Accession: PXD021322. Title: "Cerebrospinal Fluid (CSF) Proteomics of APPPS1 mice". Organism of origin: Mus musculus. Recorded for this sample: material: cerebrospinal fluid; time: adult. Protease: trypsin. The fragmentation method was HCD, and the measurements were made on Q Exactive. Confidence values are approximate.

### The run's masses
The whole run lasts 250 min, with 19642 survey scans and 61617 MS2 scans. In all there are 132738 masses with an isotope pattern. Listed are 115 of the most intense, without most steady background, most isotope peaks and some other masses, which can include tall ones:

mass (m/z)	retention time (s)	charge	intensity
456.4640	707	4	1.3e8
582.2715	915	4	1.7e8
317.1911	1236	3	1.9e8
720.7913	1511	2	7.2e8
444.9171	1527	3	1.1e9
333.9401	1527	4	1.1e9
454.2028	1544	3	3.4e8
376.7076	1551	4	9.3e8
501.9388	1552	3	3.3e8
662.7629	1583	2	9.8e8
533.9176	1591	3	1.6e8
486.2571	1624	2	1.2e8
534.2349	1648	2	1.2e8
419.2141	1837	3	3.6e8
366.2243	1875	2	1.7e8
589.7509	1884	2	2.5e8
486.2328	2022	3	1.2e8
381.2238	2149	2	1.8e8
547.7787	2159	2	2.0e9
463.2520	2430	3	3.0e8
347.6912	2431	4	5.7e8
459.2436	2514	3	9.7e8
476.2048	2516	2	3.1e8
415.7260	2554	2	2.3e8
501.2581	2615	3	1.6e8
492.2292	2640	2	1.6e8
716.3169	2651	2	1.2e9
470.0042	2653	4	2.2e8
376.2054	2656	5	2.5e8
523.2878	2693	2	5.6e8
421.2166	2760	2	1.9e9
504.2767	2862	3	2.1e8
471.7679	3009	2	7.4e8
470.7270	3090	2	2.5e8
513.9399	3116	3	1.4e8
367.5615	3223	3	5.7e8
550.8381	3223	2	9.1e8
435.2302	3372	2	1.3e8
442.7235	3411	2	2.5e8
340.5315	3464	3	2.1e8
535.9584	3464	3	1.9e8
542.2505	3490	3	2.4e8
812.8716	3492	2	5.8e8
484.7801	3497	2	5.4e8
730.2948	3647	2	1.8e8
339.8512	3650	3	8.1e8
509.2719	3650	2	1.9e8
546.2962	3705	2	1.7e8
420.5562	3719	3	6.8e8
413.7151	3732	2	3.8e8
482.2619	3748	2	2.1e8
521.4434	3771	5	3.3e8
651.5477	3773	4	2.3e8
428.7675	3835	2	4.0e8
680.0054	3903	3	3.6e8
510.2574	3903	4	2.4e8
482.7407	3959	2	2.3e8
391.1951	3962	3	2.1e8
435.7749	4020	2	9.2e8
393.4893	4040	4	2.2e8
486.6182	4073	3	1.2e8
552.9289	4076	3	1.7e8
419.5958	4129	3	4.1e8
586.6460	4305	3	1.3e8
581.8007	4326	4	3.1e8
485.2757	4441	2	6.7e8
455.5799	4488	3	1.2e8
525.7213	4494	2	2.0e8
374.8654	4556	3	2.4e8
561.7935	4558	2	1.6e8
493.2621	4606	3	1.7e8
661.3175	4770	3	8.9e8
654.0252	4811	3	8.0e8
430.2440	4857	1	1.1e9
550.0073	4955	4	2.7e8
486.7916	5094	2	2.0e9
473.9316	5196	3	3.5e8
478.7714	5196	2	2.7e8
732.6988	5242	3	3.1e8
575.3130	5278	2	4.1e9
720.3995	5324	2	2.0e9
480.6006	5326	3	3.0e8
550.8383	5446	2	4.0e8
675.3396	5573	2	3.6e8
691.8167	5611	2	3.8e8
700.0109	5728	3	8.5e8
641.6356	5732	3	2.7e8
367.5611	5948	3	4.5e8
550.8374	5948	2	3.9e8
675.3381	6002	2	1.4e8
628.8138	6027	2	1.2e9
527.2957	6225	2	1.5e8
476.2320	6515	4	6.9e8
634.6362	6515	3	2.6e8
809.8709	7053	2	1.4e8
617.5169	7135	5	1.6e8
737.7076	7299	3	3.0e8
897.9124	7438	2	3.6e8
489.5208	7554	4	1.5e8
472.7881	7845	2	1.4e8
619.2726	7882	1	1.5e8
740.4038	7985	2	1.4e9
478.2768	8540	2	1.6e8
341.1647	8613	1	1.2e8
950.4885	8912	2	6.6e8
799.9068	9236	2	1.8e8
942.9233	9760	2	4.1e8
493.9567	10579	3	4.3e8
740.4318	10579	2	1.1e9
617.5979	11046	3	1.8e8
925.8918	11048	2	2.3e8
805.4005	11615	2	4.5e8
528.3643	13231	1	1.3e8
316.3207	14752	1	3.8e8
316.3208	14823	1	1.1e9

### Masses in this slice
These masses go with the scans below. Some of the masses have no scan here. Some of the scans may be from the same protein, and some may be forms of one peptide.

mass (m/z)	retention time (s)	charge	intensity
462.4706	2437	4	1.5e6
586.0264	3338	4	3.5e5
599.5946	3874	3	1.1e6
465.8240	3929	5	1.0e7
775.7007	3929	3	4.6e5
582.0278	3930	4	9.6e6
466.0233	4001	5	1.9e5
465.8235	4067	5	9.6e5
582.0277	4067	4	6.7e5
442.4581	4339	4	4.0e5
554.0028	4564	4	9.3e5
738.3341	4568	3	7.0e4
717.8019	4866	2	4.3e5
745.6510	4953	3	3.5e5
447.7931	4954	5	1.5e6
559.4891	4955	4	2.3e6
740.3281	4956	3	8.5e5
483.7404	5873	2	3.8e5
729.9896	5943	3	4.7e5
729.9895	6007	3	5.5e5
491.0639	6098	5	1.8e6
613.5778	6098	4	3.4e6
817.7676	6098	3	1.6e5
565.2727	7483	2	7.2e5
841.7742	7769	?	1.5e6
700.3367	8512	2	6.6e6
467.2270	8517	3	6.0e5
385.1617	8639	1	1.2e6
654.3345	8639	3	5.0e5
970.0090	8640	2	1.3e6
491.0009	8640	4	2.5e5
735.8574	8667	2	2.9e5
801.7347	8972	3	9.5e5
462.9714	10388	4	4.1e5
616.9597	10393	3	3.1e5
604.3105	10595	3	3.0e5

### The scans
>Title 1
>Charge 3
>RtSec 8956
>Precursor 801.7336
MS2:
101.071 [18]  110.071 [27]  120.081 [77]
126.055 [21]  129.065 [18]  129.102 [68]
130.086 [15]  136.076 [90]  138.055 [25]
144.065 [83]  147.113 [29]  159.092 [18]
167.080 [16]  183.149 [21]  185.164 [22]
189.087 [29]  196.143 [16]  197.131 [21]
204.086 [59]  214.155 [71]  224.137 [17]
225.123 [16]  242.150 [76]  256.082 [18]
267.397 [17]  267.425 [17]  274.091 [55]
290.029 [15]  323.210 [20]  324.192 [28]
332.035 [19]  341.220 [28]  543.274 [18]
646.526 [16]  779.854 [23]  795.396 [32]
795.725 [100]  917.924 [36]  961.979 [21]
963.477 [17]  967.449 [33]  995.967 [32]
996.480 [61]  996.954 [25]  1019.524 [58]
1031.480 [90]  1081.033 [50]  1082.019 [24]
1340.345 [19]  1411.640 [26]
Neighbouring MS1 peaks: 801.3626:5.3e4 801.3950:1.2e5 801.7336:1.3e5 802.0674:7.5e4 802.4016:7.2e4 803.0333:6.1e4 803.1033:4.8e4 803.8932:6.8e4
Candidates, best first: {"QLVAGVNYFLDVEMGRTTC(cam)TK selected as M+1": "90%"}
Source protein: Cystatin-C (Cst3, P21460)
Interpreted peaks: 147.113: y(1) +K, 917.924: y(15)^2, 967.449: y(16)^2 +V, 995.967: y(17)^2 +G, 1031.480: y(18)^2 +A, 1081.033: y(19)^2 +V, 242.150: b(2) +QL, 341.220: b(3) +V, 129.102: y(1)-H2O, 130.086: y(1)-NH3, 224.137: b(2)-H2O, 225.123: b(2)-NH3, 323.210: b(3)-H2O, 324.192: b(3)-NH3, 101.071: a(1), 214.155: a(2), 795.396: precursor-H2O^3, 795.725: precursor-NH3^3, 129.065: AG internal, 120.081: F immonium, 136.076: Y immonium

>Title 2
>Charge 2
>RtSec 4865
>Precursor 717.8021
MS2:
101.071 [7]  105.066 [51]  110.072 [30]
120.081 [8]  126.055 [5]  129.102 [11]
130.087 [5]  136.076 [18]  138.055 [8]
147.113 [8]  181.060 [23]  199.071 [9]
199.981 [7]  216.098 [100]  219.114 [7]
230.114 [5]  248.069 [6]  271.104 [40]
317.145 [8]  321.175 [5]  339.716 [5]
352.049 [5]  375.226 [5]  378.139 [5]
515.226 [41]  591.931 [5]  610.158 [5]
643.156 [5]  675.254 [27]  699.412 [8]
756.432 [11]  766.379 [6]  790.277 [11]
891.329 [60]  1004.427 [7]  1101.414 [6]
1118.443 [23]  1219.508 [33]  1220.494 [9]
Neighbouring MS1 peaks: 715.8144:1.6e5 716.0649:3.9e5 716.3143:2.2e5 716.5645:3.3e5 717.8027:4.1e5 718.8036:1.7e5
Candidates, best first: {"SQTNLTDC(cam)PFHD": "99%"}
Source protein: Cystatin-C (Cst3, P21460)
Interpreted peaks: 271.104: y(2) +HD, 515.226: y(4) +PF, 675.254: y(5) +C(cam), 790.277: y(6) +D, 891.329: y(7) +T, 1004.427: y(8) +L, 1118.443: y(9) +N, 1219.508: y(10) +T, 216.098: b(2) +SQ, 317.145: b(3) +T, 1101.414: y(9)-NH3, 199.071: b(2)-NH3, 230.114: QT internal, 101.071: Q immonium, 110.072: H immonium, 120.081: F immonium

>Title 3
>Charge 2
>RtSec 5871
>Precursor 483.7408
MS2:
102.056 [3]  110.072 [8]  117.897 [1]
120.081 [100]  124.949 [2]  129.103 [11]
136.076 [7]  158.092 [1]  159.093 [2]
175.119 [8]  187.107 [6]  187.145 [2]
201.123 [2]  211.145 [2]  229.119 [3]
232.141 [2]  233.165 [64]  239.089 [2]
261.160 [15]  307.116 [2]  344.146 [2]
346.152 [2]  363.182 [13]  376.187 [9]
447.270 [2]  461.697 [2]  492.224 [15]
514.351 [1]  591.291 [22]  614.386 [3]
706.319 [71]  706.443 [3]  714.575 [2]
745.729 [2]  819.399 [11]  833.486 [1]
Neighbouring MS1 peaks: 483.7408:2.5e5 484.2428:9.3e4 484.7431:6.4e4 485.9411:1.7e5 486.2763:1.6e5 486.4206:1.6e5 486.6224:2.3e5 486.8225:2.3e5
Candidates, best first: {"FLDVEMGR": "99%"}
Source protein: Cystatin-C (Cst3, P21460)
Interpreted peaks: 175.119: y(1) +R, 232.141: y(2) +G, 363.182: y(3) +M, 492.224: y(4) +E, 591.291: y(5) +V, 706.319: y(6) +D, 819.399: y(7) +L, 261.160: b(2) +FL, 376.187: b(3) +D, 158.092: y(1)-NH3, 346.152: y(3)-NH3, 233.165: a(2), 201.123: LD-CO internal, 229.119: LD internal, 344.146: DVE internal, 102.056: E immonium, 120.081: F immonium

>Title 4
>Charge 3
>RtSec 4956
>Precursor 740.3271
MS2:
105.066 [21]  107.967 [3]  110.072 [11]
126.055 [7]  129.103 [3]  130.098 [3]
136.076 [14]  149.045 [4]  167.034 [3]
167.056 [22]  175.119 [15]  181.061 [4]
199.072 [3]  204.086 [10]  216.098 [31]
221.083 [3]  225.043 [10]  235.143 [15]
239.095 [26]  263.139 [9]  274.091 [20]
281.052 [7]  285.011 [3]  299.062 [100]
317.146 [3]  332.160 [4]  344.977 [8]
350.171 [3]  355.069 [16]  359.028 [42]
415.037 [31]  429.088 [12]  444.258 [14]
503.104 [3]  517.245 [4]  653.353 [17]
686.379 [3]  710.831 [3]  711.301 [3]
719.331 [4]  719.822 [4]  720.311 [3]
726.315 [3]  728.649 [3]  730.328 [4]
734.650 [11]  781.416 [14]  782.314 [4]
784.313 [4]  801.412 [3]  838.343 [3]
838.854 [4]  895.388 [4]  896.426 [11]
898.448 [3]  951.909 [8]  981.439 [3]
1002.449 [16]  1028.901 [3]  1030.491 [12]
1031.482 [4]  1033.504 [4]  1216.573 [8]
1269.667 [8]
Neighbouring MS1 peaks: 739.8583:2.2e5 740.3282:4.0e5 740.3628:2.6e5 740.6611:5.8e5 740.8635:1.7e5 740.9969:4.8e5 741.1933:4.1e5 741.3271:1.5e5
Candidates, best first: {"SQTNLTDC(cam)PFHDQPHLMR plus a sodium ion in place of a proton (+21.982 Da), site not determined": "90%"}
Source protein: Cystatin-C (Cst3, P21460)
Interpreted peaks: 175.119: y(1) +R, 653.353: y(5), 781.416: y(6) +Q, 896.426: y(7) +D, 1033.504: y(8) +H, 517.245: y(8)^2, 719.331: y(11)^2 +C(cam)PF, 838.343: y(13)^2 +TD(na), 951.909: y(15)^2 +NL, 1002.449: y(16)^2 +T, 216.098: b(2) +SQ, 317.146: b(3) +T, 782.314: b(7), 199.072: b(2)-NH3, 734.650: precursor-NH3^3, 110.072: H immonium

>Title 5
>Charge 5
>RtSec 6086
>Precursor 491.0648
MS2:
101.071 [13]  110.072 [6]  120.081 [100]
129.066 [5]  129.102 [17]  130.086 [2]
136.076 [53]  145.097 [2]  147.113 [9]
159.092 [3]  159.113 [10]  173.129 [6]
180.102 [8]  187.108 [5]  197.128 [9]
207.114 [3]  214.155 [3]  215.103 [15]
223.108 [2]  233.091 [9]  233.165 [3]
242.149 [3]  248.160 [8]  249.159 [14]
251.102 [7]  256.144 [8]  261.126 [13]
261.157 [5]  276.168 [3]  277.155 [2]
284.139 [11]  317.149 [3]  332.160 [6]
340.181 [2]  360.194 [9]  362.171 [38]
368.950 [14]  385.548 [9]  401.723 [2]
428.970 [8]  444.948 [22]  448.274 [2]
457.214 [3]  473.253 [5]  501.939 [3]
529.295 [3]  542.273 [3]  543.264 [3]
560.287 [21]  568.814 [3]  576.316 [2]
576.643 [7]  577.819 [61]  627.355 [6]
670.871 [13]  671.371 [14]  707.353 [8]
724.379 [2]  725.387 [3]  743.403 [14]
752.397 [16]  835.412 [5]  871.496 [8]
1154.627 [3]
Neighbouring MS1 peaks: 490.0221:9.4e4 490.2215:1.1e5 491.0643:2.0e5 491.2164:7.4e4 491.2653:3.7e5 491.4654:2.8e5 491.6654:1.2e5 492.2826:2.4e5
Candidates, best first: {"KALC(cam)SFQIYSVPWKGTHSLTK": "99%"}
Source protein: Cystatin-C (Cst3, P21460)
Interpreted peaks: 147.113: y(1) +K, 248.160: y(2) +T, 448.274: y(4) +SL, 743.403: y(7) +GTH, 871.496: y(8) +K, 529.295: y(9)^2 +W, 1154.627: y(10) +P, 577.819: y(10)^2, 385.548: y(10)^3, 627.355: y(11)^2 +V, 670.871: y(12)^2 +S, 752.397: y(13)^2 +Y, 501.939: y(13)^3, 473.253: b(4), 560.287: b(5) +S, 707.353: b(6) +F, 835.412: b(7) +Q, 129.102: y(1)-H2O, 130.086: y(1)-NH3, 725.387: y(7)-H2O, 568.814: y(10)-H2O^2, 542.273: b(5)-H2O, 543.264: b(5)-NH3, 159.113: SV-CO internal, 187.108: SV internal, 197.128: VP internal, 214.155: QI-CO internal, 223.108: YS-CO internal, 233.091: YS-H2O internal, 242.149: QI internal, 249.159: IY-CO internal, 251.102: YS internal, 256.144: PW-CO internal, 277.155: IY internal, 284.139: PW internal, 101.071: Q immonium, 110.072: H immonium, 120.081: F immonium, 136.076: Y immonium, 159.092: W immonium, 671.371: y(12)^2 13C

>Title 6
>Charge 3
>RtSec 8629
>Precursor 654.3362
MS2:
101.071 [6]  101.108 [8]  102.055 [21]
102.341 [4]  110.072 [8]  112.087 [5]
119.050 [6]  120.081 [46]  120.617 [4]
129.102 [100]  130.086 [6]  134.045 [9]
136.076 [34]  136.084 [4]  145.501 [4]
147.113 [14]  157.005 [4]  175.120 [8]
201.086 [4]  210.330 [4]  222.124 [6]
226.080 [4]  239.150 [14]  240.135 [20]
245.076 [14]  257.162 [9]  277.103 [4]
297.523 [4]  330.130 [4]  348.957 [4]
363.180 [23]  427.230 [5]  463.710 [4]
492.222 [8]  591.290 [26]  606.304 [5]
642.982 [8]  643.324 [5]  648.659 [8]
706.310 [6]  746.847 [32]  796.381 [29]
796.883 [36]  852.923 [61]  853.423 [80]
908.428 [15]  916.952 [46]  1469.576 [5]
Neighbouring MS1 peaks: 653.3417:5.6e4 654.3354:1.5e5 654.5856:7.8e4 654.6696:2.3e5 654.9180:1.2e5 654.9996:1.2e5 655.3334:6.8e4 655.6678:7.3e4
Relative to scan 3, the neutral mass is about 994.52 Da heavier. The peaks in common include that scan's y(1), y(3), y(4) and y(5).
Candidates, best first: {"KQLVAGVNYFLDVEMGR and a sodium ion in place of a proton (+21.982 Da), position not fixed by the fragments": "90%"}
Source protein: Cystatin-C (Cst3, P21460)
Interpreted peaks: 175.120: y(1) +R, 363.180: y(3) +MG, 492.222: y(4) +E, 591.290: y(5) +V, 746.847: y(13)^2, 796.381: y(14)^2 +V, 852.923: y(15)^2 +L, 916.952: y(16)^2 +Q, 257.162: b(2) +KQ, 239.150: b(2)-H2O, 240.135: b(2)-NH3, 120.081: b(2)-H2O^2, 101.108: a(1), 648.659: precursor-NH3^3, 101.071: Q immonium, 102.055: E immonium, 112.087: R-NH3 immonium, 136.076: Y immonium, 796.883: y(14)^2 13C, 853.423: y(15)^2 13C

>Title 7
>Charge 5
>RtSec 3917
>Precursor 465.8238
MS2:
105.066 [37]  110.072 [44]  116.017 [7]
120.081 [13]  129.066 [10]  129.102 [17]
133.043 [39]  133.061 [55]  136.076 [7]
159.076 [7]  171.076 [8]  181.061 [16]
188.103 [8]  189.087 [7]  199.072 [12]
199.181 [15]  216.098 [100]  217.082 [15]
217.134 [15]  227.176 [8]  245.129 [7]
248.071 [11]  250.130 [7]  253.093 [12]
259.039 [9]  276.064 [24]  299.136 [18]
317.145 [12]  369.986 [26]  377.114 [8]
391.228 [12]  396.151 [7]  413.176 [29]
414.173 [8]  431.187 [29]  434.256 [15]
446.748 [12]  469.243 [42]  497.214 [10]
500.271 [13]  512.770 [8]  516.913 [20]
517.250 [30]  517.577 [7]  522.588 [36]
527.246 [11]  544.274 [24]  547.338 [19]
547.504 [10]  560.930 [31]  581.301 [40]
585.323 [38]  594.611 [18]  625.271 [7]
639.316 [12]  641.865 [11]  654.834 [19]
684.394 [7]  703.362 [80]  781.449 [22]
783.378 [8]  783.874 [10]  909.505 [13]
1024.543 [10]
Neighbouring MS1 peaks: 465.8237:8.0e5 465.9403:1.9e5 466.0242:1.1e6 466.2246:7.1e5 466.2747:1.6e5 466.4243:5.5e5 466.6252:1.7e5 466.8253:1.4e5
Candidates, best first: {"SQTNLTDC(cam)PFHDQPHLMRK": "99%"}
Source protein: Cystatin-C (Cst3, P21460)
Interpreted peaks: 434.256: y(3) +MRK, 547.338: y(4) +L, 684.394: y(5) +H, 781.449: y(6) +P, 391.228: y(6)^2, 909.505: y(7) +Q, 1024.543: y(8) +D, 512.770: y(8)^2, 581.301: y(9)^2 +H, 654.834: y(10)^2 +F, 703.362: y(11)^2 +P, 469.243: y(11)^3, 783.378: y(12)^2 +C(cam), 522.588: y(12)^3, 560.930: y(13)^3 +D, 594.611: y(14)^3 +T, 216.098: b(2) +SQ, 317.145: b(3) +T, 431.187: b(4) +N, 544.274: b(5) +L, 129.102: y(1)-H2O, 446.748: y(7)-NH3^2, 199.072: b(2)-NH3, 299.136: b(3)-H2O, 413.176: b(4)-H2O, 527.246: b(5)-NH3, 188.103: a(2), 189.087: TD-CO internal, 217.082: TD internal, 217.134: PF-CO internal, 245.129: PF internal, 248.071: DC(cam)-CO internal, 253.093: HD internal, 276.064: DC(cam) internal, 377.114: TDC(cam) internal, 497.214: PFHD internal, 625.271: PFHDQ internal, 110.072: H immonium, 120.081: F immonium, 133.043: C(cam) immonium, 783.874: y(12)^2 13C

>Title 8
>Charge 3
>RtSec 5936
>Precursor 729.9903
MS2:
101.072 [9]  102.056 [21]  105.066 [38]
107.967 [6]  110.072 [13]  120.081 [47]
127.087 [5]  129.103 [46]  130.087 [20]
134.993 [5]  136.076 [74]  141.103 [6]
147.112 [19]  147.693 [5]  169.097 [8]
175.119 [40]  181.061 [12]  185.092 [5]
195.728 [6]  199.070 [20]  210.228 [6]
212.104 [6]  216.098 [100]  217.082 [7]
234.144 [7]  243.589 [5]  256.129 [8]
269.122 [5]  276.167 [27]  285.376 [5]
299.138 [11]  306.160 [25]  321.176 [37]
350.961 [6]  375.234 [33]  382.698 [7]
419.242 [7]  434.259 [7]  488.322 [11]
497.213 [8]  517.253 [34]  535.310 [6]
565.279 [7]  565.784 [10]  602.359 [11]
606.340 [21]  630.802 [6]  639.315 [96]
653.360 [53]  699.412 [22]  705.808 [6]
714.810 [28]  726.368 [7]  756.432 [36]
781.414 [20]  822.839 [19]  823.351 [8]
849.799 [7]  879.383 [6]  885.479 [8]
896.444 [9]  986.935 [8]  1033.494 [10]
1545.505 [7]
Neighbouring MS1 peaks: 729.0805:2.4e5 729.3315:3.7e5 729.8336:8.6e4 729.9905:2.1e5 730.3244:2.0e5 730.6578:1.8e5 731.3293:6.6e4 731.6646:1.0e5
Compared with scan 4, this peptide measures about 31.01 Da lighter. Recurring here: that scan's b(2), y(1), y(5), y(6), y(7), y(8) and y(8)^2. Shifted by that mass, divided by the ion's charge: scan 4's y(13)^2 to 822.839, y(16)^2 to 986.935.
Candidates, best first: {"SQTNLTDC(triox)PFHDQPHLMR": "90%"}
Source protein: Cystatin-C (Cst3, P21460)
Interpreted peaks: 175.119: y(1) +R, 306.160: y(2) +M, 419.242: y(3) +L, 653.360: y(5) +PH, 781.414: y(6) +Q, 896.444: y(7) +D, 1033.494: y(8) +H, 517.253: y(8)^2, 639.315: y(10)^2 +PF, 714.810: y(11)^2 +C(triox), 822.839: y(13)^2 +TD, 879.383: y(14)^2 +L, 986.935: y(16)^2 +TN, 216.098: b(2) +SQ, 382.698: y(6)-NH3^2, 630.802: y(10)-NH3^2, 705.808: y(11)-H2O^2, 199.070: b(2)-NH3, 299.138: b(3)-H2O, 217.082: TD internal, 497.213: PFHD internal, 101.072: Q immonium, 110.072: H immonium, 120.081: F immonium

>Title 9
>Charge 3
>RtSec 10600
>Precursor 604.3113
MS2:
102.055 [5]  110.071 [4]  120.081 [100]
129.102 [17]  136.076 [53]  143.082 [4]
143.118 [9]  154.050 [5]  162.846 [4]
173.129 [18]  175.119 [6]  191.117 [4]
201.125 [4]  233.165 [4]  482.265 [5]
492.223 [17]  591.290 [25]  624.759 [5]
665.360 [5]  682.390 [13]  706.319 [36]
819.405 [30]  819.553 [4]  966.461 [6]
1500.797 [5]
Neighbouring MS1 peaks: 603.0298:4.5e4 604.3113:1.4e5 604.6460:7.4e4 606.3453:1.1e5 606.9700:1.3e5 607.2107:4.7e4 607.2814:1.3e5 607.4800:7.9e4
Relative to scan 3, the neutral mass is about 844.45 Da heavier. Recurring here: scan 3's y(1), y(4), y(5), y(6) and y(7).
Candidates, best first: {"QLVAGVNYFLDVEMGR": "90%"}
Source protein: Cystatin-C (Cst3, P21460)
Interpreted peaks: 175.119: y(1) +R, 492.223: y(4) +EMG, 591.290: y(5) +V, 706.319: y(6) +D, 819.405: y(7) +L, 966.461: y(8) +F, 682.390: b(7), 665.360: b(7)-NH3, 102.055: E immonium, 120.081: F immonium, 136.076: Y immonium

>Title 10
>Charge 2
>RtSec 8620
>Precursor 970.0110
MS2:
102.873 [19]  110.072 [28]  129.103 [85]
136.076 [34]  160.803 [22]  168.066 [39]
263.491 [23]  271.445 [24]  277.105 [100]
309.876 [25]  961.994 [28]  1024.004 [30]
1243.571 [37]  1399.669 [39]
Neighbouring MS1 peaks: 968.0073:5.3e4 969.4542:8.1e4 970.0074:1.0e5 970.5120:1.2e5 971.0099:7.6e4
Candidates, best first: {"KQLVAGVNYFLDVEMGR": "60%"}
Source protein: Cystatin-C (Cst3, P21460), if the peptide is right
Interpreted peaks: 1243.571: y(10), 1399.669: y(12) +GV, 136.076: Y immonium

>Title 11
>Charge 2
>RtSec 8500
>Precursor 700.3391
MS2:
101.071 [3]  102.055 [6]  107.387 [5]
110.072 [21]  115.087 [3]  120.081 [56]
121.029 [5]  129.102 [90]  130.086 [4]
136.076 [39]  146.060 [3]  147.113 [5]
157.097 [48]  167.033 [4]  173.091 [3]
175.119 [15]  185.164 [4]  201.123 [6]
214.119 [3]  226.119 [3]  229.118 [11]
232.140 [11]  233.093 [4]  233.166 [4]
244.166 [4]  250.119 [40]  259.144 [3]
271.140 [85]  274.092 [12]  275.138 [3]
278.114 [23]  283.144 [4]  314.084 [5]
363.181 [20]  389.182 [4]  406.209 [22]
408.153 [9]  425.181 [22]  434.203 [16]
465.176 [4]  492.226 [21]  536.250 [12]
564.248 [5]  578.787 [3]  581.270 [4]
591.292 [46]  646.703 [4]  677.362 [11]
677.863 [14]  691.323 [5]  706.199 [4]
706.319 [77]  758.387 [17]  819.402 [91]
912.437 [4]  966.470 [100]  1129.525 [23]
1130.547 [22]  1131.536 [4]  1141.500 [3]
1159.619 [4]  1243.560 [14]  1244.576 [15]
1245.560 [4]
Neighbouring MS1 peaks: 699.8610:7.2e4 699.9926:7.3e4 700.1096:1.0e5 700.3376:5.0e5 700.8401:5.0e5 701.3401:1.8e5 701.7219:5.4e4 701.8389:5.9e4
Relative to scan 9, this peptide measures about 411.25 Da lighter. Recurring here: that scan's y(1), y(4), y(5), y(6), y(7) and y(8). Shifted by that mass: that scan's b(7) to 271.140 (b(3) here).
Candidates, best first: {"GVNYFLDVEMGR": "99%"}
Source protein: Cystatin-C (Cst3, P21460)
Interpreted peaks: 175.119: y(1) +R, 232.140: y(2) +G, 363.181: y(3) +M, 492.226: y(4) +E, 591.292: y(5) +V, 706.319: y(6) +D, 819.402: y(7) +L, 966.470: y(8) +F, 1129.525: y(9) +Y, 157.097: b(2) +GV, 271.140: b(3) +N, 434.203: b(4) +Y, 581.270: b(5) +F, 564.248: b(5)-NH3, 129.102: a(2), 406.209: a(4), 201.123: LD-CO internal, 214.119: VN internal, 229.118: LD internal, 250.119: NY-CO internal, 278.114: NY internal, 425.181: NYF internal, 102.055: E immonium, 120.081: F immonium, 136.076: Y immonium

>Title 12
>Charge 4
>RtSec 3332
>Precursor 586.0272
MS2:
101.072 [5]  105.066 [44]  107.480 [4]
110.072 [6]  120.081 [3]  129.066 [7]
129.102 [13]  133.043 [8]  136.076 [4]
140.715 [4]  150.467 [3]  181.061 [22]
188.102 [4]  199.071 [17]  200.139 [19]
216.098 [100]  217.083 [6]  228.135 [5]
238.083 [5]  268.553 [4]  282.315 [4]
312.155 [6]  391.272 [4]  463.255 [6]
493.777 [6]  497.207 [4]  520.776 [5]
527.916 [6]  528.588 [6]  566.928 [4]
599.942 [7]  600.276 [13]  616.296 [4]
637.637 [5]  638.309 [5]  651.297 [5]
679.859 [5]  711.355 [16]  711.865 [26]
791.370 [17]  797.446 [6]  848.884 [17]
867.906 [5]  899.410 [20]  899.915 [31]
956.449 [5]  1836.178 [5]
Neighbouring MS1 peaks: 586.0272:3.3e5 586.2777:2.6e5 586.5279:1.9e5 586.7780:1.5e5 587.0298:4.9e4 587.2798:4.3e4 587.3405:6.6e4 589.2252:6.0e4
Against scan 7, this peptide measures about 16.00 Da heavier. The peaks in common include that scan's b(2). Shifted by that mass, divided by the ion's charge: that scan's y(6) to 797.446, y(8)^2 to 520.776, y(11)^2 to 711.355, y(12)^2 to 791.370, y(12)^3 to 527.916.
Candidates, best first: {"SQTNLTDC(cam)PFHDQPHLM(ox)RK": "98%"}
Source protein: Cystatin-C (Cst3, P21460)
Interpreted peaks: 797.446: y(6), 463.255: y(7)^2 +Q, 520.776: y(8)^2 +D, 711.355: y(11)^2 +PFH, 791.370: y(12)^2 +C(cam), 527.916: y(12)^3, 848.884: y(13)^2 +D, 899.410: y(14)^2 +T, 599.942: y(14)^3, 637.637: y(15)^3 +L, 216.098: b(2) +SQ, 129.102: y(1)-H2O, 199.071: b(2)-NH3, 188.102: a(2), 200.139: NL-CO internal, 217.083: TD internal, 228.135: NL internal, 101.072: Q immonium, 110.072: H immonium, 120.081: F immonium, 133.043: C(cam) immonium, 600.276: y(14)^3 13C, 899.915: y(14)^2 13C

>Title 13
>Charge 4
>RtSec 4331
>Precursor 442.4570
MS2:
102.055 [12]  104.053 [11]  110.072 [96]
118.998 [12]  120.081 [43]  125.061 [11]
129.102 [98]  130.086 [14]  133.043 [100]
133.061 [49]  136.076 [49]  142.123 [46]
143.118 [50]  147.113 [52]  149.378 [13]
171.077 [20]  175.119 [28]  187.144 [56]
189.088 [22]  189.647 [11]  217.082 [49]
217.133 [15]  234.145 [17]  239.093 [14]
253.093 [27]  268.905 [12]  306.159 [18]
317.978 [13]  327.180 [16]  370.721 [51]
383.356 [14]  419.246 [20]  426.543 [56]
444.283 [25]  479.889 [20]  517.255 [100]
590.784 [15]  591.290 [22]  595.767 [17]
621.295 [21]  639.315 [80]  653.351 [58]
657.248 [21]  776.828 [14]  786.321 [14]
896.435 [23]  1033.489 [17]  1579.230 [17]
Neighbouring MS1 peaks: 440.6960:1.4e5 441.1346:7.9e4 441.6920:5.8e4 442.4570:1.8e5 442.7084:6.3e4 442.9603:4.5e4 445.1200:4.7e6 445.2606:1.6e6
Compared with scan 8, the neutral mass is about 421.15 Da lighter. The peaks in common include scan 8's y(1), y(2), y(3), y(5), y(7), y(8), y(8)^2 and y(10)^2.
Candidates, best first: {"LTDC(cam)PFHDQPHLMR": "99%"}
Source protein: Cystatin-C (Cst3, P21460)
Interpreted peaks: 175.119: y(1) +R, 306.159: y(2) +M, 419.246: y(3) +L, 653.351: y(5) +PH, 327.180: y(5)^2, 896.435: y(7) +DQ, 1033.489: y(8) +H, 517.255: y(8)^2, 590.784: y(9)^2 +F, 639.315: y(10)^2 +P, 426.543: y(10)^3, 479.889: y(11)^3 +C(cam), 776.828: y(12)^2 +D, 187.144: a(2), 189.088: TD-CO internal, 217.082: TD internal, 253.093: HD internal, 104.053: M immonium, 110.072: H immonium, 120.081: F immonium, 133.043: C(cam) immonium

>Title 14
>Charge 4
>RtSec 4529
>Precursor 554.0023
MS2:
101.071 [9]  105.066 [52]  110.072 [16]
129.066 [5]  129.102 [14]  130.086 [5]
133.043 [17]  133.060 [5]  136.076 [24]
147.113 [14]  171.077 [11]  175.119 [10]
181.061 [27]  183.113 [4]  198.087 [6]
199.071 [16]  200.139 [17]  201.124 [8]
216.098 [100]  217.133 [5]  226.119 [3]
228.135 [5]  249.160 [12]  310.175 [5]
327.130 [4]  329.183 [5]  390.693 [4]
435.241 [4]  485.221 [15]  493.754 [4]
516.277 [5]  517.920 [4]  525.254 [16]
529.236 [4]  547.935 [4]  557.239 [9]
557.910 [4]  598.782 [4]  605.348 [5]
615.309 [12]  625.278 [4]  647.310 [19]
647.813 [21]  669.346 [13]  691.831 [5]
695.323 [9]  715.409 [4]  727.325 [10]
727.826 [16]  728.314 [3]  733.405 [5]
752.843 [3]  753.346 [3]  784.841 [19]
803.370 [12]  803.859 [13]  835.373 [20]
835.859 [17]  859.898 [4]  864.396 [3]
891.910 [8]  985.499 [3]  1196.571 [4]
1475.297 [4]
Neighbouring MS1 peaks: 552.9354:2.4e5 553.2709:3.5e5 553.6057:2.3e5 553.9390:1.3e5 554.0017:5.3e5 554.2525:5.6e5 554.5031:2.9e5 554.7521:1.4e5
Against scan 12, the neutral mass is about 128.10 Da lighter. The peaks in common include that scan's b(2). Shifted by that mass, divided by the ion's charge: scan 12's y(6) to 669.346 (y(5) here), y(11)^2 to 647.310 (y(10)^2 here), y(12)^2 to 727.325 (y(11)^2 here), y(12)^3 to 485.221 (y(11)^3 here), y(13)^2 to 784.841 (y(12)^2 here).
Candidates, best first: {"SQTNLTDC(cam)PFHDQPHLM(ox)R": "99%"}
Source protein: Cystatin-C (Cst3, P21460)
Interpreted peaks: 175.119: y(1) +R, 435.241: y(3) +LM(ox), 669.346: y(5) +PH, 525.254: y(8)^2 +HDQ, 1196.571: y(9) +F, 598.782: y(9)^2, 647.310: y(10)^2 +P, 727.325: y(11)^2 +C(cam), 485.221: y(11)^3, 784.841: y(12)^2 +D, 835.373: y(13)^2 +T, 557.239: y(13)^3, 891.910: y(14)^2 +L, 216.098: b(2) +SQ, 605.348: y(5)-CH4SO, 390.693: y(6)-NH3^2, 985.499: y(8)-CH4SO, 615.309: y(10)-CH4SO^2, 695.323: y(11)-CH4SO^2, 752.843: y(12)-CH4SO^2, 803.370: y(13)-CH4SO^2, 198.087: b(2)-H2O, 199.071: b(2)-NH3, 200.139: NL-CO internal, 226.119: QP internal, 228.135: NL internal, 329.183: TNL internal, 101.071: Q immonium, 110.072: H immonium, 133.043: C(cam) immonium, 647.813: y(10)^2 13C, 727.826: y(11)^2 13C, 753.346: y(12)-CH4SO^2 13C

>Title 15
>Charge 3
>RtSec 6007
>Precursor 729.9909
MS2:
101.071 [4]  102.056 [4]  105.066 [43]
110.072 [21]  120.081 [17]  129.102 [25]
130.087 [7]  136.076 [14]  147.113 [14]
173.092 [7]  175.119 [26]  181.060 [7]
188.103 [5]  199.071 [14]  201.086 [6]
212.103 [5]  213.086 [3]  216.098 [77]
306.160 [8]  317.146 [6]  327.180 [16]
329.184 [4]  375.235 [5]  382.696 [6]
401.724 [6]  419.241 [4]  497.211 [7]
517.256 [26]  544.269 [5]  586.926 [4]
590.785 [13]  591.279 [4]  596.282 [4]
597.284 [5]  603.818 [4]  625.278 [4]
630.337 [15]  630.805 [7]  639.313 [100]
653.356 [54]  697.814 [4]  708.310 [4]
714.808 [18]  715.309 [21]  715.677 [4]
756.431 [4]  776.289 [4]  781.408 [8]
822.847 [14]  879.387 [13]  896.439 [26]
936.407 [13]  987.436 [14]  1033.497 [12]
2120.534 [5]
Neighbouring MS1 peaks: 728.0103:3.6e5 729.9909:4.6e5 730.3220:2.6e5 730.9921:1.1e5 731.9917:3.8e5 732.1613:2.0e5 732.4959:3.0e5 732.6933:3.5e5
The same precursor as scan 8. Recurring here: scan 8's y(6), y(7), y(8), y(8)^2, y(10)^2, y(11)^2, y(13)^2 and y(14)^2.
Candidates, best first: {"SQTNLTDC(triox)PFHDQPHLMR": "90%"}
Source protein: Cystatin-C (Cst3, P21460)
Interpreted peaks: 175.119: y(1) +R, 306.160: y(2) +M, 419.241: y(3) +L, 653.356: y(5) +PH, 327.180: y(5)^2, 781.408: y(6) +Q, 896.439: y(7) +D, 1033.497: y(8) +H, 517.256: y(8)^2, 590.785: y(9)^2 +F, 639.313: y(10)^2 +P, 714.808: y(11)^2 +C(triox), 822.847: y(13)^2 +TD, 879.387: y(14)^2 +L, 936.407: y(15)^2 +N, 216.098: b(2) +SQ, 317.146: b(3) +T, 544.269: b(5) +NL, 382.696: y(6)-NH3^2, 630.805: y(10)-NH3^2, 199.071: b(2)-NH3, 188.103: a(2), 329.184: TNL internal, 497.211: PFHD internal, 101.071: Q immonium, 110.072: H immonium, 120.081: F immonium, 715.309: y(11)^2 13C

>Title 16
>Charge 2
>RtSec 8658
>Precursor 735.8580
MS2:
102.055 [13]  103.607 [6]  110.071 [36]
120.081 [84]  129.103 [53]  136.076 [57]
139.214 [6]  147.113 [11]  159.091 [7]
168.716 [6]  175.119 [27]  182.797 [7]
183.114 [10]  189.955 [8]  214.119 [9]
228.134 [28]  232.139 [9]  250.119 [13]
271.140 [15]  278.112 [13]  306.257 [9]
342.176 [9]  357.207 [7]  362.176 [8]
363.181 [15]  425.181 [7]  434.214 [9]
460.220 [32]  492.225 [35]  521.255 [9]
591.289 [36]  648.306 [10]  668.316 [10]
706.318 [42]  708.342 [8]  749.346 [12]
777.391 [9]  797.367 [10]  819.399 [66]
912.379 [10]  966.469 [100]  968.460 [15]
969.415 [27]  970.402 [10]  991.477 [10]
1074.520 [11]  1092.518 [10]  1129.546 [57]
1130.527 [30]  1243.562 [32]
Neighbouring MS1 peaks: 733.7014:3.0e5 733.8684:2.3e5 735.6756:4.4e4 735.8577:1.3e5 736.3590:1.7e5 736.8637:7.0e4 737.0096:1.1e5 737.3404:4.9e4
Relative to scan 11, this peptide measures about 71.04 Da heavier. The peaks in common include scan 11's y(2), y(3), y(4), y(5), y(6), y(7), y(8) and y(9). Moved by the same mass: that scan's b(2) to 228.134 (b(3) here), b(3) to 342.176 (b(4) here).
Candidates, best first: {"AGVNYFLDVEMGR": "99%"}
Source protein: Cystatin-C (Cst3, P21460)
Interpreted peaks: 175.119: y(1) +R, 232.139: y(2) +G, 363.181: y(3) +M, 492.225: y(4) +E, 591.289: y(5) +V, 706.318: y(6) +D, 819.399: y(7) +L, 966.469: y(8) +F, 1129.546: y(9) +Y, 1243.562: y(10) +N, 228.134: b(3) +AGV, 342.176: b(4) +N, 214.119: VN internal, 250.119: NY-CO internal, 271.140: GVN internal, 278.112: NY internal, 425.181: NYF internal, 102.055: E immonium, 120.081: F immonium, 136.076: Y immonium

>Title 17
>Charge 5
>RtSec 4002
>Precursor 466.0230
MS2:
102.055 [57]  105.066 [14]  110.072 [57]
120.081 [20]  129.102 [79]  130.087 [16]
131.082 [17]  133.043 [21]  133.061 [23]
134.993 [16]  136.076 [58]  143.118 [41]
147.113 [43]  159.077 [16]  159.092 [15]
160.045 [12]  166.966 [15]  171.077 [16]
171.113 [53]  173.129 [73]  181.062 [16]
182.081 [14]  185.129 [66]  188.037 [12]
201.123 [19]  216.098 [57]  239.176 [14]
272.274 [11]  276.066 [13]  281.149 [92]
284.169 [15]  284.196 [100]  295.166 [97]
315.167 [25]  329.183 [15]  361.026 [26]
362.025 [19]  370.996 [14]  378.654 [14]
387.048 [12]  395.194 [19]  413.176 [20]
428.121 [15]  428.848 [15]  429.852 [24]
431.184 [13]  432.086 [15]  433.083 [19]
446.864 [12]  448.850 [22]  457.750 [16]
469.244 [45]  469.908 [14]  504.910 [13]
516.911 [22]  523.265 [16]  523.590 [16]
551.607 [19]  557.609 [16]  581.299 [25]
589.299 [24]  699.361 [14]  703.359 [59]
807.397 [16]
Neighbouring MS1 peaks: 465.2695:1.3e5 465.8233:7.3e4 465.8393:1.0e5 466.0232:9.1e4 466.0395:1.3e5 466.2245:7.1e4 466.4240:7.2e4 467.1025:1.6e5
Candidates, best first: {"SQTNLTDC(cam)PFHDQPHLMRK selected as M+1": "80%"}
Source protein: Cystatin-C (Cst3, P21460), if the peptide is right
Interpreted peaks: 147.113: y(1) +K, 581.299: y(9)^2, 703.359: y(11)^2 +PF, 469.244: y(11)^3, 216.098: b(2) +SQ, 431.184: b(4) +TN, 129.102: y(1)-H2O, 130.087: y(1)-NH3, 413.176: b(4)-H2O, 110.072: H immonium, 120.081: F immonium, 133.043: C(cam) immonium

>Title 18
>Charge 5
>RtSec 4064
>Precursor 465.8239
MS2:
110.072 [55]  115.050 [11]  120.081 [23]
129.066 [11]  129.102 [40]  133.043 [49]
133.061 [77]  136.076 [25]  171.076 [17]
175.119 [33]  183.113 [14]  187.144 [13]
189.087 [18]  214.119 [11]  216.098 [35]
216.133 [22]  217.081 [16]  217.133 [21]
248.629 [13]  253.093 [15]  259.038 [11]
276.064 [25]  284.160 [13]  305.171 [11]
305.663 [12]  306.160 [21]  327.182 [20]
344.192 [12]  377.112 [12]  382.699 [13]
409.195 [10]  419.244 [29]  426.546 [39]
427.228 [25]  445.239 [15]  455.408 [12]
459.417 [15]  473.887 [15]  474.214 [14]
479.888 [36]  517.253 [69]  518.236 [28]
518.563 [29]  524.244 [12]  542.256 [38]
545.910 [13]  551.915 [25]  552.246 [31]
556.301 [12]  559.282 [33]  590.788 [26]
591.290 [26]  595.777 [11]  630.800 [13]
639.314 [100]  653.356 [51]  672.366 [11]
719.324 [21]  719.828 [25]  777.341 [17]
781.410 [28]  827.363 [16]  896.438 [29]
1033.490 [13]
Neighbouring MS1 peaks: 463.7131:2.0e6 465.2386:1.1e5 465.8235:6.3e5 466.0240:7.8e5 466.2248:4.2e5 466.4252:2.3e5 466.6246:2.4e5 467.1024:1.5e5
Relative to scan 13, the neutral mass is about 558.28 Da heavier. Recurring here: scan 13's y(5)^2, y(7), y(8), y(8)^2, y(9)^2, y(10)^2, y(10)^3 and y(11)^3.
Candidates, best first: {"KSQTNLTDC(cam)PFHDQPHLMR": "99%"}
Source protein: Cystatin-C (Cst3, P21460)
Interpreted peaks: 175.119: y(1) +R, 306.160: y(2) +M, 419.244: y(3) +L, 556.301: y(4) +H, 653.356: y(5) +P, 327.182: y(5)^2, 781.410: y(6) +Q, 896.438: y(7) +D, 1033.490: y(8) +H, 517.253: y(8)^2, 590.788: y(9)^2 +F, 639.314: y(10)^2 +P, 426.546: y(10)^3, 719.324: y(11)^2 +C(cam), 479.888: y(11)^3, 518.236: y(12)^3 +D, 827.363: y(13)^2 +T, 551.915: y(13)^3, 216.133: b(2) +KS, 344.192: b(3) +Q, 445.239: b(4) +T, 559.282: b(5) +N, 672.366: b(6) +L, 382.699: y(6)-NH3^2, 630.800: y(10)-NH3^2, 427.228: b(4)-H2O, 214.119: b(4)-H2O^2, 542.256: b(5)-NH3, 189.087: TD-CO internal, 216.098: SQ internal, 217.081: TD internal, 253.093: HD internal, 276.064: DC(cam) internal, 377.112: TDC(cam) internal, 110.072: H immonium, 120.081: F immonium, 133.043: C(cam) immonium, 552.246: y(13)^3 13C, 591.290: y(9)^2 13C, 719.828: y(11)^2 13C

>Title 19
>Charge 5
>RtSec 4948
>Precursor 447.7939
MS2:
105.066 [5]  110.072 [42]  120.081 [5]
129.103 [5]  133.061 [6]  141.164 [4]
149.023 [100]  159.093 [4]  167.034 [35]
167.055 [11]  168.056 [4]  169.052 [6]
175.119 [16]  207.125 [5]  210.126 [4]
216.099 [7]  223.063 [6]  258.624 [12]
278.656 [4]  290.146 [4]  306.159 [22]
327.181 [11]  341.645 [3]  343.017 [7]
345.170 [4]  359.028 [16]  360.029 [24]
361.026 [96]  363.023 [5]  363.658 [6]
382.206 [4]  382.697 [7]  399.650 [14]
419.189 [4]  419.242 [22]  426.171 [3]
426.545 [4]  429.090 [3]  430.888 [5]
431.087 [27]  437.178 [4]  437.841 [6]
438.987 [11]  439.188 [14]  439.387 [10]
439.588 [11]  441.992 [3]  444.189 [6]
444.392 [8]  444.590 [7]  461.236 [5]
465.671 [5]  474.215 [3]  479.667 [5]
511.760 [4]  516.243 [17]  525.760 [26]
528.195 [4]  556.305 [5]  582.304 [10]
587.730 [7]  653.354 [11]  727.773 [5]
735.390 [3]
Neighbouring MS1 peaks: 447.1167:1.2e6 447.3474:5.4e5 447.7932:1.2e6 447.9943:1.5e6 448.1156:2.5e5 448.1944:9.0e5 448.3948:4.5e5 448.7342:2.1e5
Against scan 4, this peptide measures about 15.97 Da heavier. Shared peaks include that scan's b(2), y(1) and y(5).
Candidates, best first: {"SQTNLTDC(cam)PFHDQPHLMR plus a calcium ion in place of two protons (+37.947 Da), site not determined": "90%"}
Source protein: Cystatin-C (Cst3, P21460)
Interpreted peaks: 175.119: y(1) +R, 306.159: y(2) +M, 419.242: y(3) +L, 210.126: y(3)^2, 556.305: y(4) +H, 278.656: y(4)^2, 653.354: y(5) +P, 327.181: y(5)^2, 345.170: y(8)^3 +HDQ, 426.545: y(10)^3 +PF, 216.099: b(2) +SQ, 727.773: b(12)^2, 382.697: y(6)-NH3^2, 444.189: precursor-H2O^5, 444.392: precursor-NH3^5, 110.072: H immonium, 120.081: F immonium, 444.590: precursor-NH3^5 13C

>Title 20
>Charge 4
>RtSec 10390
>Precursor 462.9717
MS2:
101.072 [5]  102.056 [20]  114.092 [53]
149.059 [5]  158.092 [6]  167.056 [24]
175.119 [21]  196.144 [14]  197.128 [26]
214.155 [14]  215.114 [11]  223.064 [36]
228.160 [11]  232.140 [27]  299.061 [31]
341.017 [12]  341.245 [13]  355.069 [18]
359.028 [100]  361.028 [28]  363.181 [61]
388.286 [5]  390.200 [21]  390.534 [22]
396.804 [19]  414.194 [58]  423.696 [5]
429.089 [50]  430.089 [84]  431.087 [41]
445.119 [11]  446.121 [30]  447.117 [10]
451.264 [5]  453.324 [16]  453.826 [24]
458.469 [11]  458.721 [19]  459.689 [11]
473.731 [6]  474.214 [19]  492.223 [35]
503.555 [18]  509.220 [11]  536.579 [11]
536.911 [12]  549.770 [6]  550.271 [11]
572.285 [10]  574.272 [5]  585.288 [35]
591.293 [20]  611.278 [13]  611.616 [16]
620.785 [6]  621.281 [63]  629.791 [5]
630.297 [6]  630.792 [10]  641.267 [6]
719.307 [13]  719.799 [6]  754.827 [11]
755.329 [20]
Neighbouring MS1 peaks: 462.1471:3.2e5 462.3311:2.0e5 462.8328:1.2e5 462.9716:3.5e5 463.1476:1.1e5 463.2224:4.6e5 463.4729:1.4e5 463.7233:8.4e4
Relative to scan 9, the neutral mass is about 37.95 Da heavier. Shared peaks include that scan's y(1), y(4) and y(5).
Candidates, best first: {"QLVAGVNYFLDVEMGR, carrying a calcium ion in place of two protons (+37.947 Da) at an undetermined site": "90%"}
Source protein: Cystatin-C (Cst3, P21460)
Interpreted peaks: 175.119: y(1) +R, 232.140: y(2) +G, 363.181: y(3) +M, 492.223: y(4) +E, 591.293: y(5) +V, 641.267: y(10)^2, 719.307: y(12)^2 +GV, 754.827: y(13)^2 +A, 158.092: y(1)-NH3, 215.114: y(2)-NH3, 474.214: y(4)-H2O, 574.272: y(5)-NH3, 451.264: b(5)-H2O, 101.072: a(1), 214.155: a(2), 458.469: precursor-H2O^4, 102.056: E immonium, 458.721: precursor-H2O^4 13C, 755.329: y(13)^2 13C

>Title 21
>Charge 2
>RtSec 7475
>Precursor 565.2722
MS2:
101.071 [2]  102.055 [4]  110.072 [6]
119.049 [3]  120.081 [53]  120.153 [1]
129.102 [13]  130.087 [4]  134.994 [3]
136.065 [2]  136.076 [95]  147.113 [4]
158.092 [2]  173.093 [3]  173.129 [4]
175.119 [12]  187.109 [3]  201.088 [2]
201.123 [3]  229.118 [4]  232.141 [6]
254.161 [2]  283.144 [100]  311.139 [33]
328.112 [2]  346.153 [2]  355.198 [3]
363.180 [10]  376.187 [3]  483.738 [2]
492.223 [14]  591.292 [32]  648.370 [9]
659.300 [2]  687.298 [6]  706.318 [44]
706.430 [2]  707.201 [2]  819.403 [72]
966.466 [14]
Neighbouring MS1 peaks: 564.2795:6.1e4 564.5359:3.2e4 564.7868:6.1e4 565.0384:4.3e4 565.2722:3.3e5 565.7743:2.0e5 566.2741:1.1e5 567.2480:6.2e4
Against scan 3, the neutral mass is about 163.06 Da heavier. Shared peaks include scan 3's y(1), y(2), y(3), y(4), y(5), y(6) and y(7).
Candidates, best first: {"YFLDVEMGR": "99%"}
Source protein: Cystatin-C (Cst3, P21460)
Interpreted peaks: 175.119: y(1) +R, 232.141: y(2) +G, 363.180: y(3) +M, 492.223: y(4) +E, 591.292: y(5) +V, 706.318: y(6) +D, 819.403: y(7) +L, 966.466: y(8) +F, 483.738: y(8)^2, 311.139: b(2) +YF, 158.092: y(1)-NH3, 346.153: y(3)-NH3, 283.144: a(2), 201.123: LD-CO internal, 229.118: LD internal, 376.187: FLD internal, 102.055: E immonium, 120.081: F immonium, 136.076: Y immonium

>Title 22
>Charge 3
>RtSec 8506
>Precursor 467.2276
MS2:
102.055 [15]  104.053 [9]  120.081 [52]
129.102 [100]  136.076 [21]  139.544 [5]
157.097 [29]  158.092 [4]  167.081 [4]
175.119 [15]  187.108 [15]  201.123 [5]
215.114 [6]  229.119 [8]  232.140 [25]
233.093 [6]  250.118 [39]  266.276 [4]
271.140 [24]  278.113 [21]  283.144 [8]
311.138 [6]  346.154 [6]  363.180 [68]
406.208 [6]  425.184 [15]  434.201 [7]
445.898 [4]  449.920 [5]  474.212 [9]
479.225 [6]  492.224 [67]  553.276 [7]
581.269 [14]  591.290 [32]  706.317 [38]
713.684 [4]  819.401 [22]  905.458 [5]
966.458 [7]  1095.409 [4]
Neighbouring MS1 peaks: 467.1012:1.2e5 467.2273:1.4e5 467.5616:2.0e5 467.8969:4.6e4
Same neutral mass as scan 11, at another charge and at about the same time. Recurring here: that scan's b(5), y(1), y(2), y(3), y(4), y(5), y(6) and y(7).
Candidates, best first: {"GVNYFLDVEMGR": "99%"}
Source protein: Cystatin-C (Cst3, P21460)
Interpreted peaks: 175.119: y(1) +R, 232.140: y(2) +G, 363.180: y(3) +M, 492.224: y(4) +E, 591.290: y(5) +V, 706.317: y(6) +D, 819.401: y(7) +L, 157.097: b(2) +GV, 271.140: b(3) +N, 434.201: b(4) +Y, 581.269: b(5) +F, 158.092: y(1)-NH3, 215.114: y(2)-NH3, 346.154: y(3)-NH3, 474.212: y(4)-H2O, 129.102: a(2), 406.208: a(4), 553.276: a(5), 201.123: LD-CO internal, 229.119: LD internal, 250.118: NY-CO internal, 278.113: NY internal, 283.144: YF-CO internal, 311.138: YF internal, 425.184: NYF internal, 102.055: E immonium, 104.053: M immonium, 120.081: F immonium, 136.076: Y immonium

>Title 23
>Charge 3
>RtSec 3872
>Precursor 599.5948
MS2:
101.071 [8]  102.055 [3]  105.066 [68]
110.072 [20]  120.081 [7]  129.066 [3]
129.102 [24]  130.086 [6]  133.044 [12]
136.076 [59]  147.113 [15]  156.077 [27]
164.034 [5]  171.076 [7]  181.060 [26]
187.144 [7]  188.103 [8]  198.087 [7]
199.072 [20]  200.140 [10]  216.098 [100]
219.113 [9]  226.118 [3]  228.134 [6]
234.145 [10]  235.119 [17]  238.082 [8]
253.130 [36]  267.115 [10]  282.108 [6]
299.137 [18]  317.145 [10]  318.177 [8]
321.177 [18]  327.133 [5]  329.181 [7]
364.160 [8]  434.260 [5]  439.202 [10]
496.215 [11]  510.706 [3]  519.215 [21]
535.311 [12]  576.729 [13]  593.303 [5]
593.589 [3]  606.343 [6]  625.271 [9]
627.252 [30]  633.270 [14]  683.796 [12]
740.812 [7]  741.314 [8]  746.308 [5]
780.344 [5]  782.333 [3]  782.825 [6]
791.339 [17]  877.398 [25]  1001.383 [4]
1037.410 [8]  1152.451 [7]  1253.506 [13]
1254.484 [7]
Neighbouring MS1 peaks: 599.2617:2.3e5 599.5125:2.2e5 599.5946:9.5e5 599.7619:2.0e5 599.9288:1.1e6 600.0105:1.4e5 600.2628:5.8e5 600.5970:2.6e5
Relative to scan 2, this peptide measures about 362.17 Da heavier. Shared peaks include scan 2's b(2) and b(3). Moved by the same mass: scan 2's y(2) to 633.270 (y(5) here), y(4) to 877.398 (y(7) here), y(6) to 1152.451 (y(9) here), y(7) to 1253.506 (y(10) here).
Candidates, best first: {"SQTNLTDC(cam)PFHDQPH": "99%"}
Source protein: Cystatin-C (Cst3, P21460)
Interpreted peaks: 156.077: y(1) +H, 253.130: y(2) +P, 496.215: y(4) +DQ, 633.270: y(5) +H, 780.344: y(6) +F, 877.398: y(7) +P, 439.202: y(7)^2, 519.215: y(8)^2 +C(cam), 1152.451: y(9) +D, 576.729: y(9)^2, 1253.506: y(10) +T, 627.252: y(10)^2, 683.796: y(11)^2 +L, 740.812: y(12)^2 +N, 791.339: y(13)^2 +T, 216.098: b(2) +SQ, 317.145: b(3) +T, 235.119: y(2)-H2O, 364.160: y(3)-NH3, 510.706: y(8)-NH3^2, 782.333: y(13)-H2O^2, 782.825: y(13)-NH3^2, 198.087: b(2)-H2O, 199.072: b(2)-NH3, 299.137: b(3)-H2O, 188.103: a(2), 593.589: precursor-H2O^3, 200.140: NL-CO internal, 226.118: QP internal, 228.134: NL internal, 329.181: TNL internal, 625.271: PFHDQ internal, 101.071: Q immonium, 110.072: H immonium, 120.081: F immonium, 133.044: C(cam) immonium, 741.314: y(12)^2 13C

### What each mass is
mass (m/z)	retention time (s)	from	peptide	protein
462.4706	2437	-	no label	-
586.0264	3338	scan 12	SQTNLTDC(cam)PFHDQPHLM(ox)RK	Cst3
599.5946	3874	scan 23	SQTNLTDC(cam)PFHDQPH	Cst3
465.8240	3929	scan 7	SQTNLTDC(cam)PFHDQPHLMRK	Cst3
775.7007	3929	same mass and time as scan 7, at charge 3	SQTNLTDC(cam)PFHDQPHLMRK	Cst3
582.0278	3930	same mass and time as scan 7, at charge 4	SQTNLTDC(cam)PFHDQPHLMRK	Cst3
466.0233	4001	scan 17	SQTNLTDC(cam)PFHDQPHLMRK selected as M+1 (uncertain)	Cst3, if the peptide is right
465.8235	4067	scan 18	KSQTNLTDC(cam)PFHDQPHLMR	Cst3
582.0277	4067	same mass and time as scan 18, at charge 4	KSQTNLTDC(cam)PFHDQPHLMR	Cst3
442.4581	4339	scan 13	LTDC(cam)PFHDQPHLMR	Cst3
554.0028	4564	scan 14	SQTNLTDC(cam)PFHDQPHLM(ox)R	Cst3
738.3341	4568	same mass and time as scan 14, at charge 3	SQTNLTDC(cam)PFHDQPHLM(ox)R	Cst3
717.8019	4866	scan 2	SQTNLTDC(cam)PFHD	Cst3
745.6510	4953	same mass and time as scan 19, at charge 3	SQTNLTDC(cam)PFHDQPHLMR plus a calcium ion in place of two protons (+37.947 Da), site not determined	Cst3
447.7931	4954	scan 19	SQTNLTDC(cam)PFHDQPHLMR, carrying a calcium ion in place of two protons (+37.947 Da) at an undetermined site	Cst3
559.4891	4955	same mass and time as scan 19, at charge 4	SQTNLTDC(cam)PFHDQPHLMR with a calcium ion in place of two protons (+37.947 Da) (unlocalised)	Cst3
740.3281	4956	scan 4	SQTNLTDC(cam)PFHDQPHLMR + a sodium ion in place of a proton (+21.982 Da) (site open)	Cst3
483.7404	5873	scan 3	FLDVEMGR	Cst3
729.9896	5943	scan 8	SQTNLTDC(triox)PFHDQPHLMR	Cst3
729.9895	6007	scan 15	SQTNLTDC(triox)PFHDQPHLMR	Cst3
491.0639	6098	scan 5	KALC(cam)SFQIYSVPWKGTHSLTK	Cst3
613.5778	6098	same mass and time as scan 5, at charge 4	KALC(cam)SFQIYSVPWKGTHSLTK	Cst3
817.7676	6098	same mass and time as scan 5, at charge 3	KALC(cam)SFQIYSVPWKGTHSLTK	Cst3
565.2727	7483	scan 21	YFLDVEMGR	Cst3
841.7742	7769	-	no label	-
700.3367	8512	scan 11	GVNYFLDVEMGR	Cst3
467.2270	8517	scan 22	GVNYFLDVEMGR	Cst3
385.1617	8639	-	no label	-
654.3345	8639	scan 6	KQLVAGVNYFLDVEMGR and a sodium ion in place of a proton (+21.982 Da), position not fixed by the fragments	Cst3
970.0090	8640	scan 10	KQLVAGVNYFLDVEMGR (uncertain)	Cst3, if the peptide is right
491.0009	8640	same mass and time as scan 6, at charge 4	KQLVAGVNYFLDVEMGR plus a sodium ion in place of a proton (+21.982 Da), site not determined	Cst3
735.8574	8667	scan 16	AGVNYFLDVEMGR	Cst3
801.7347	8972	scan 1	QLVAGVNYFLDVEMGRTTC(cam)TK selected as M+1	Cst3
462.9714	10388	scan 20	QLVAGVNYFLDVEMGR with a calcium ion in place of two protons (+37.947 Da); the site is not settled	Cst3
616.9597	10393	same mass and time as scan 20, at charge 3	QLVAGVNYFLDVEMGR plus a calcium ion in place of two protons (+37.947 Da), site not determined	Cst3
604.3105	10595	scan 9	QLVAGVNYFLDVEMGR	Cst3

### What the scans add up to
- Scans 1, 2, 3, 4, 5, 6, 7, 8, 9, 11, 12, 13, 14, 15, 16, 18, 19, 20, 21, 22 and 23: 14 peptides of Cystatin-C (Cst3, P21460). These scans cover residues 74-134 of its 140 residues. Scans 10 and 17 may belong here too.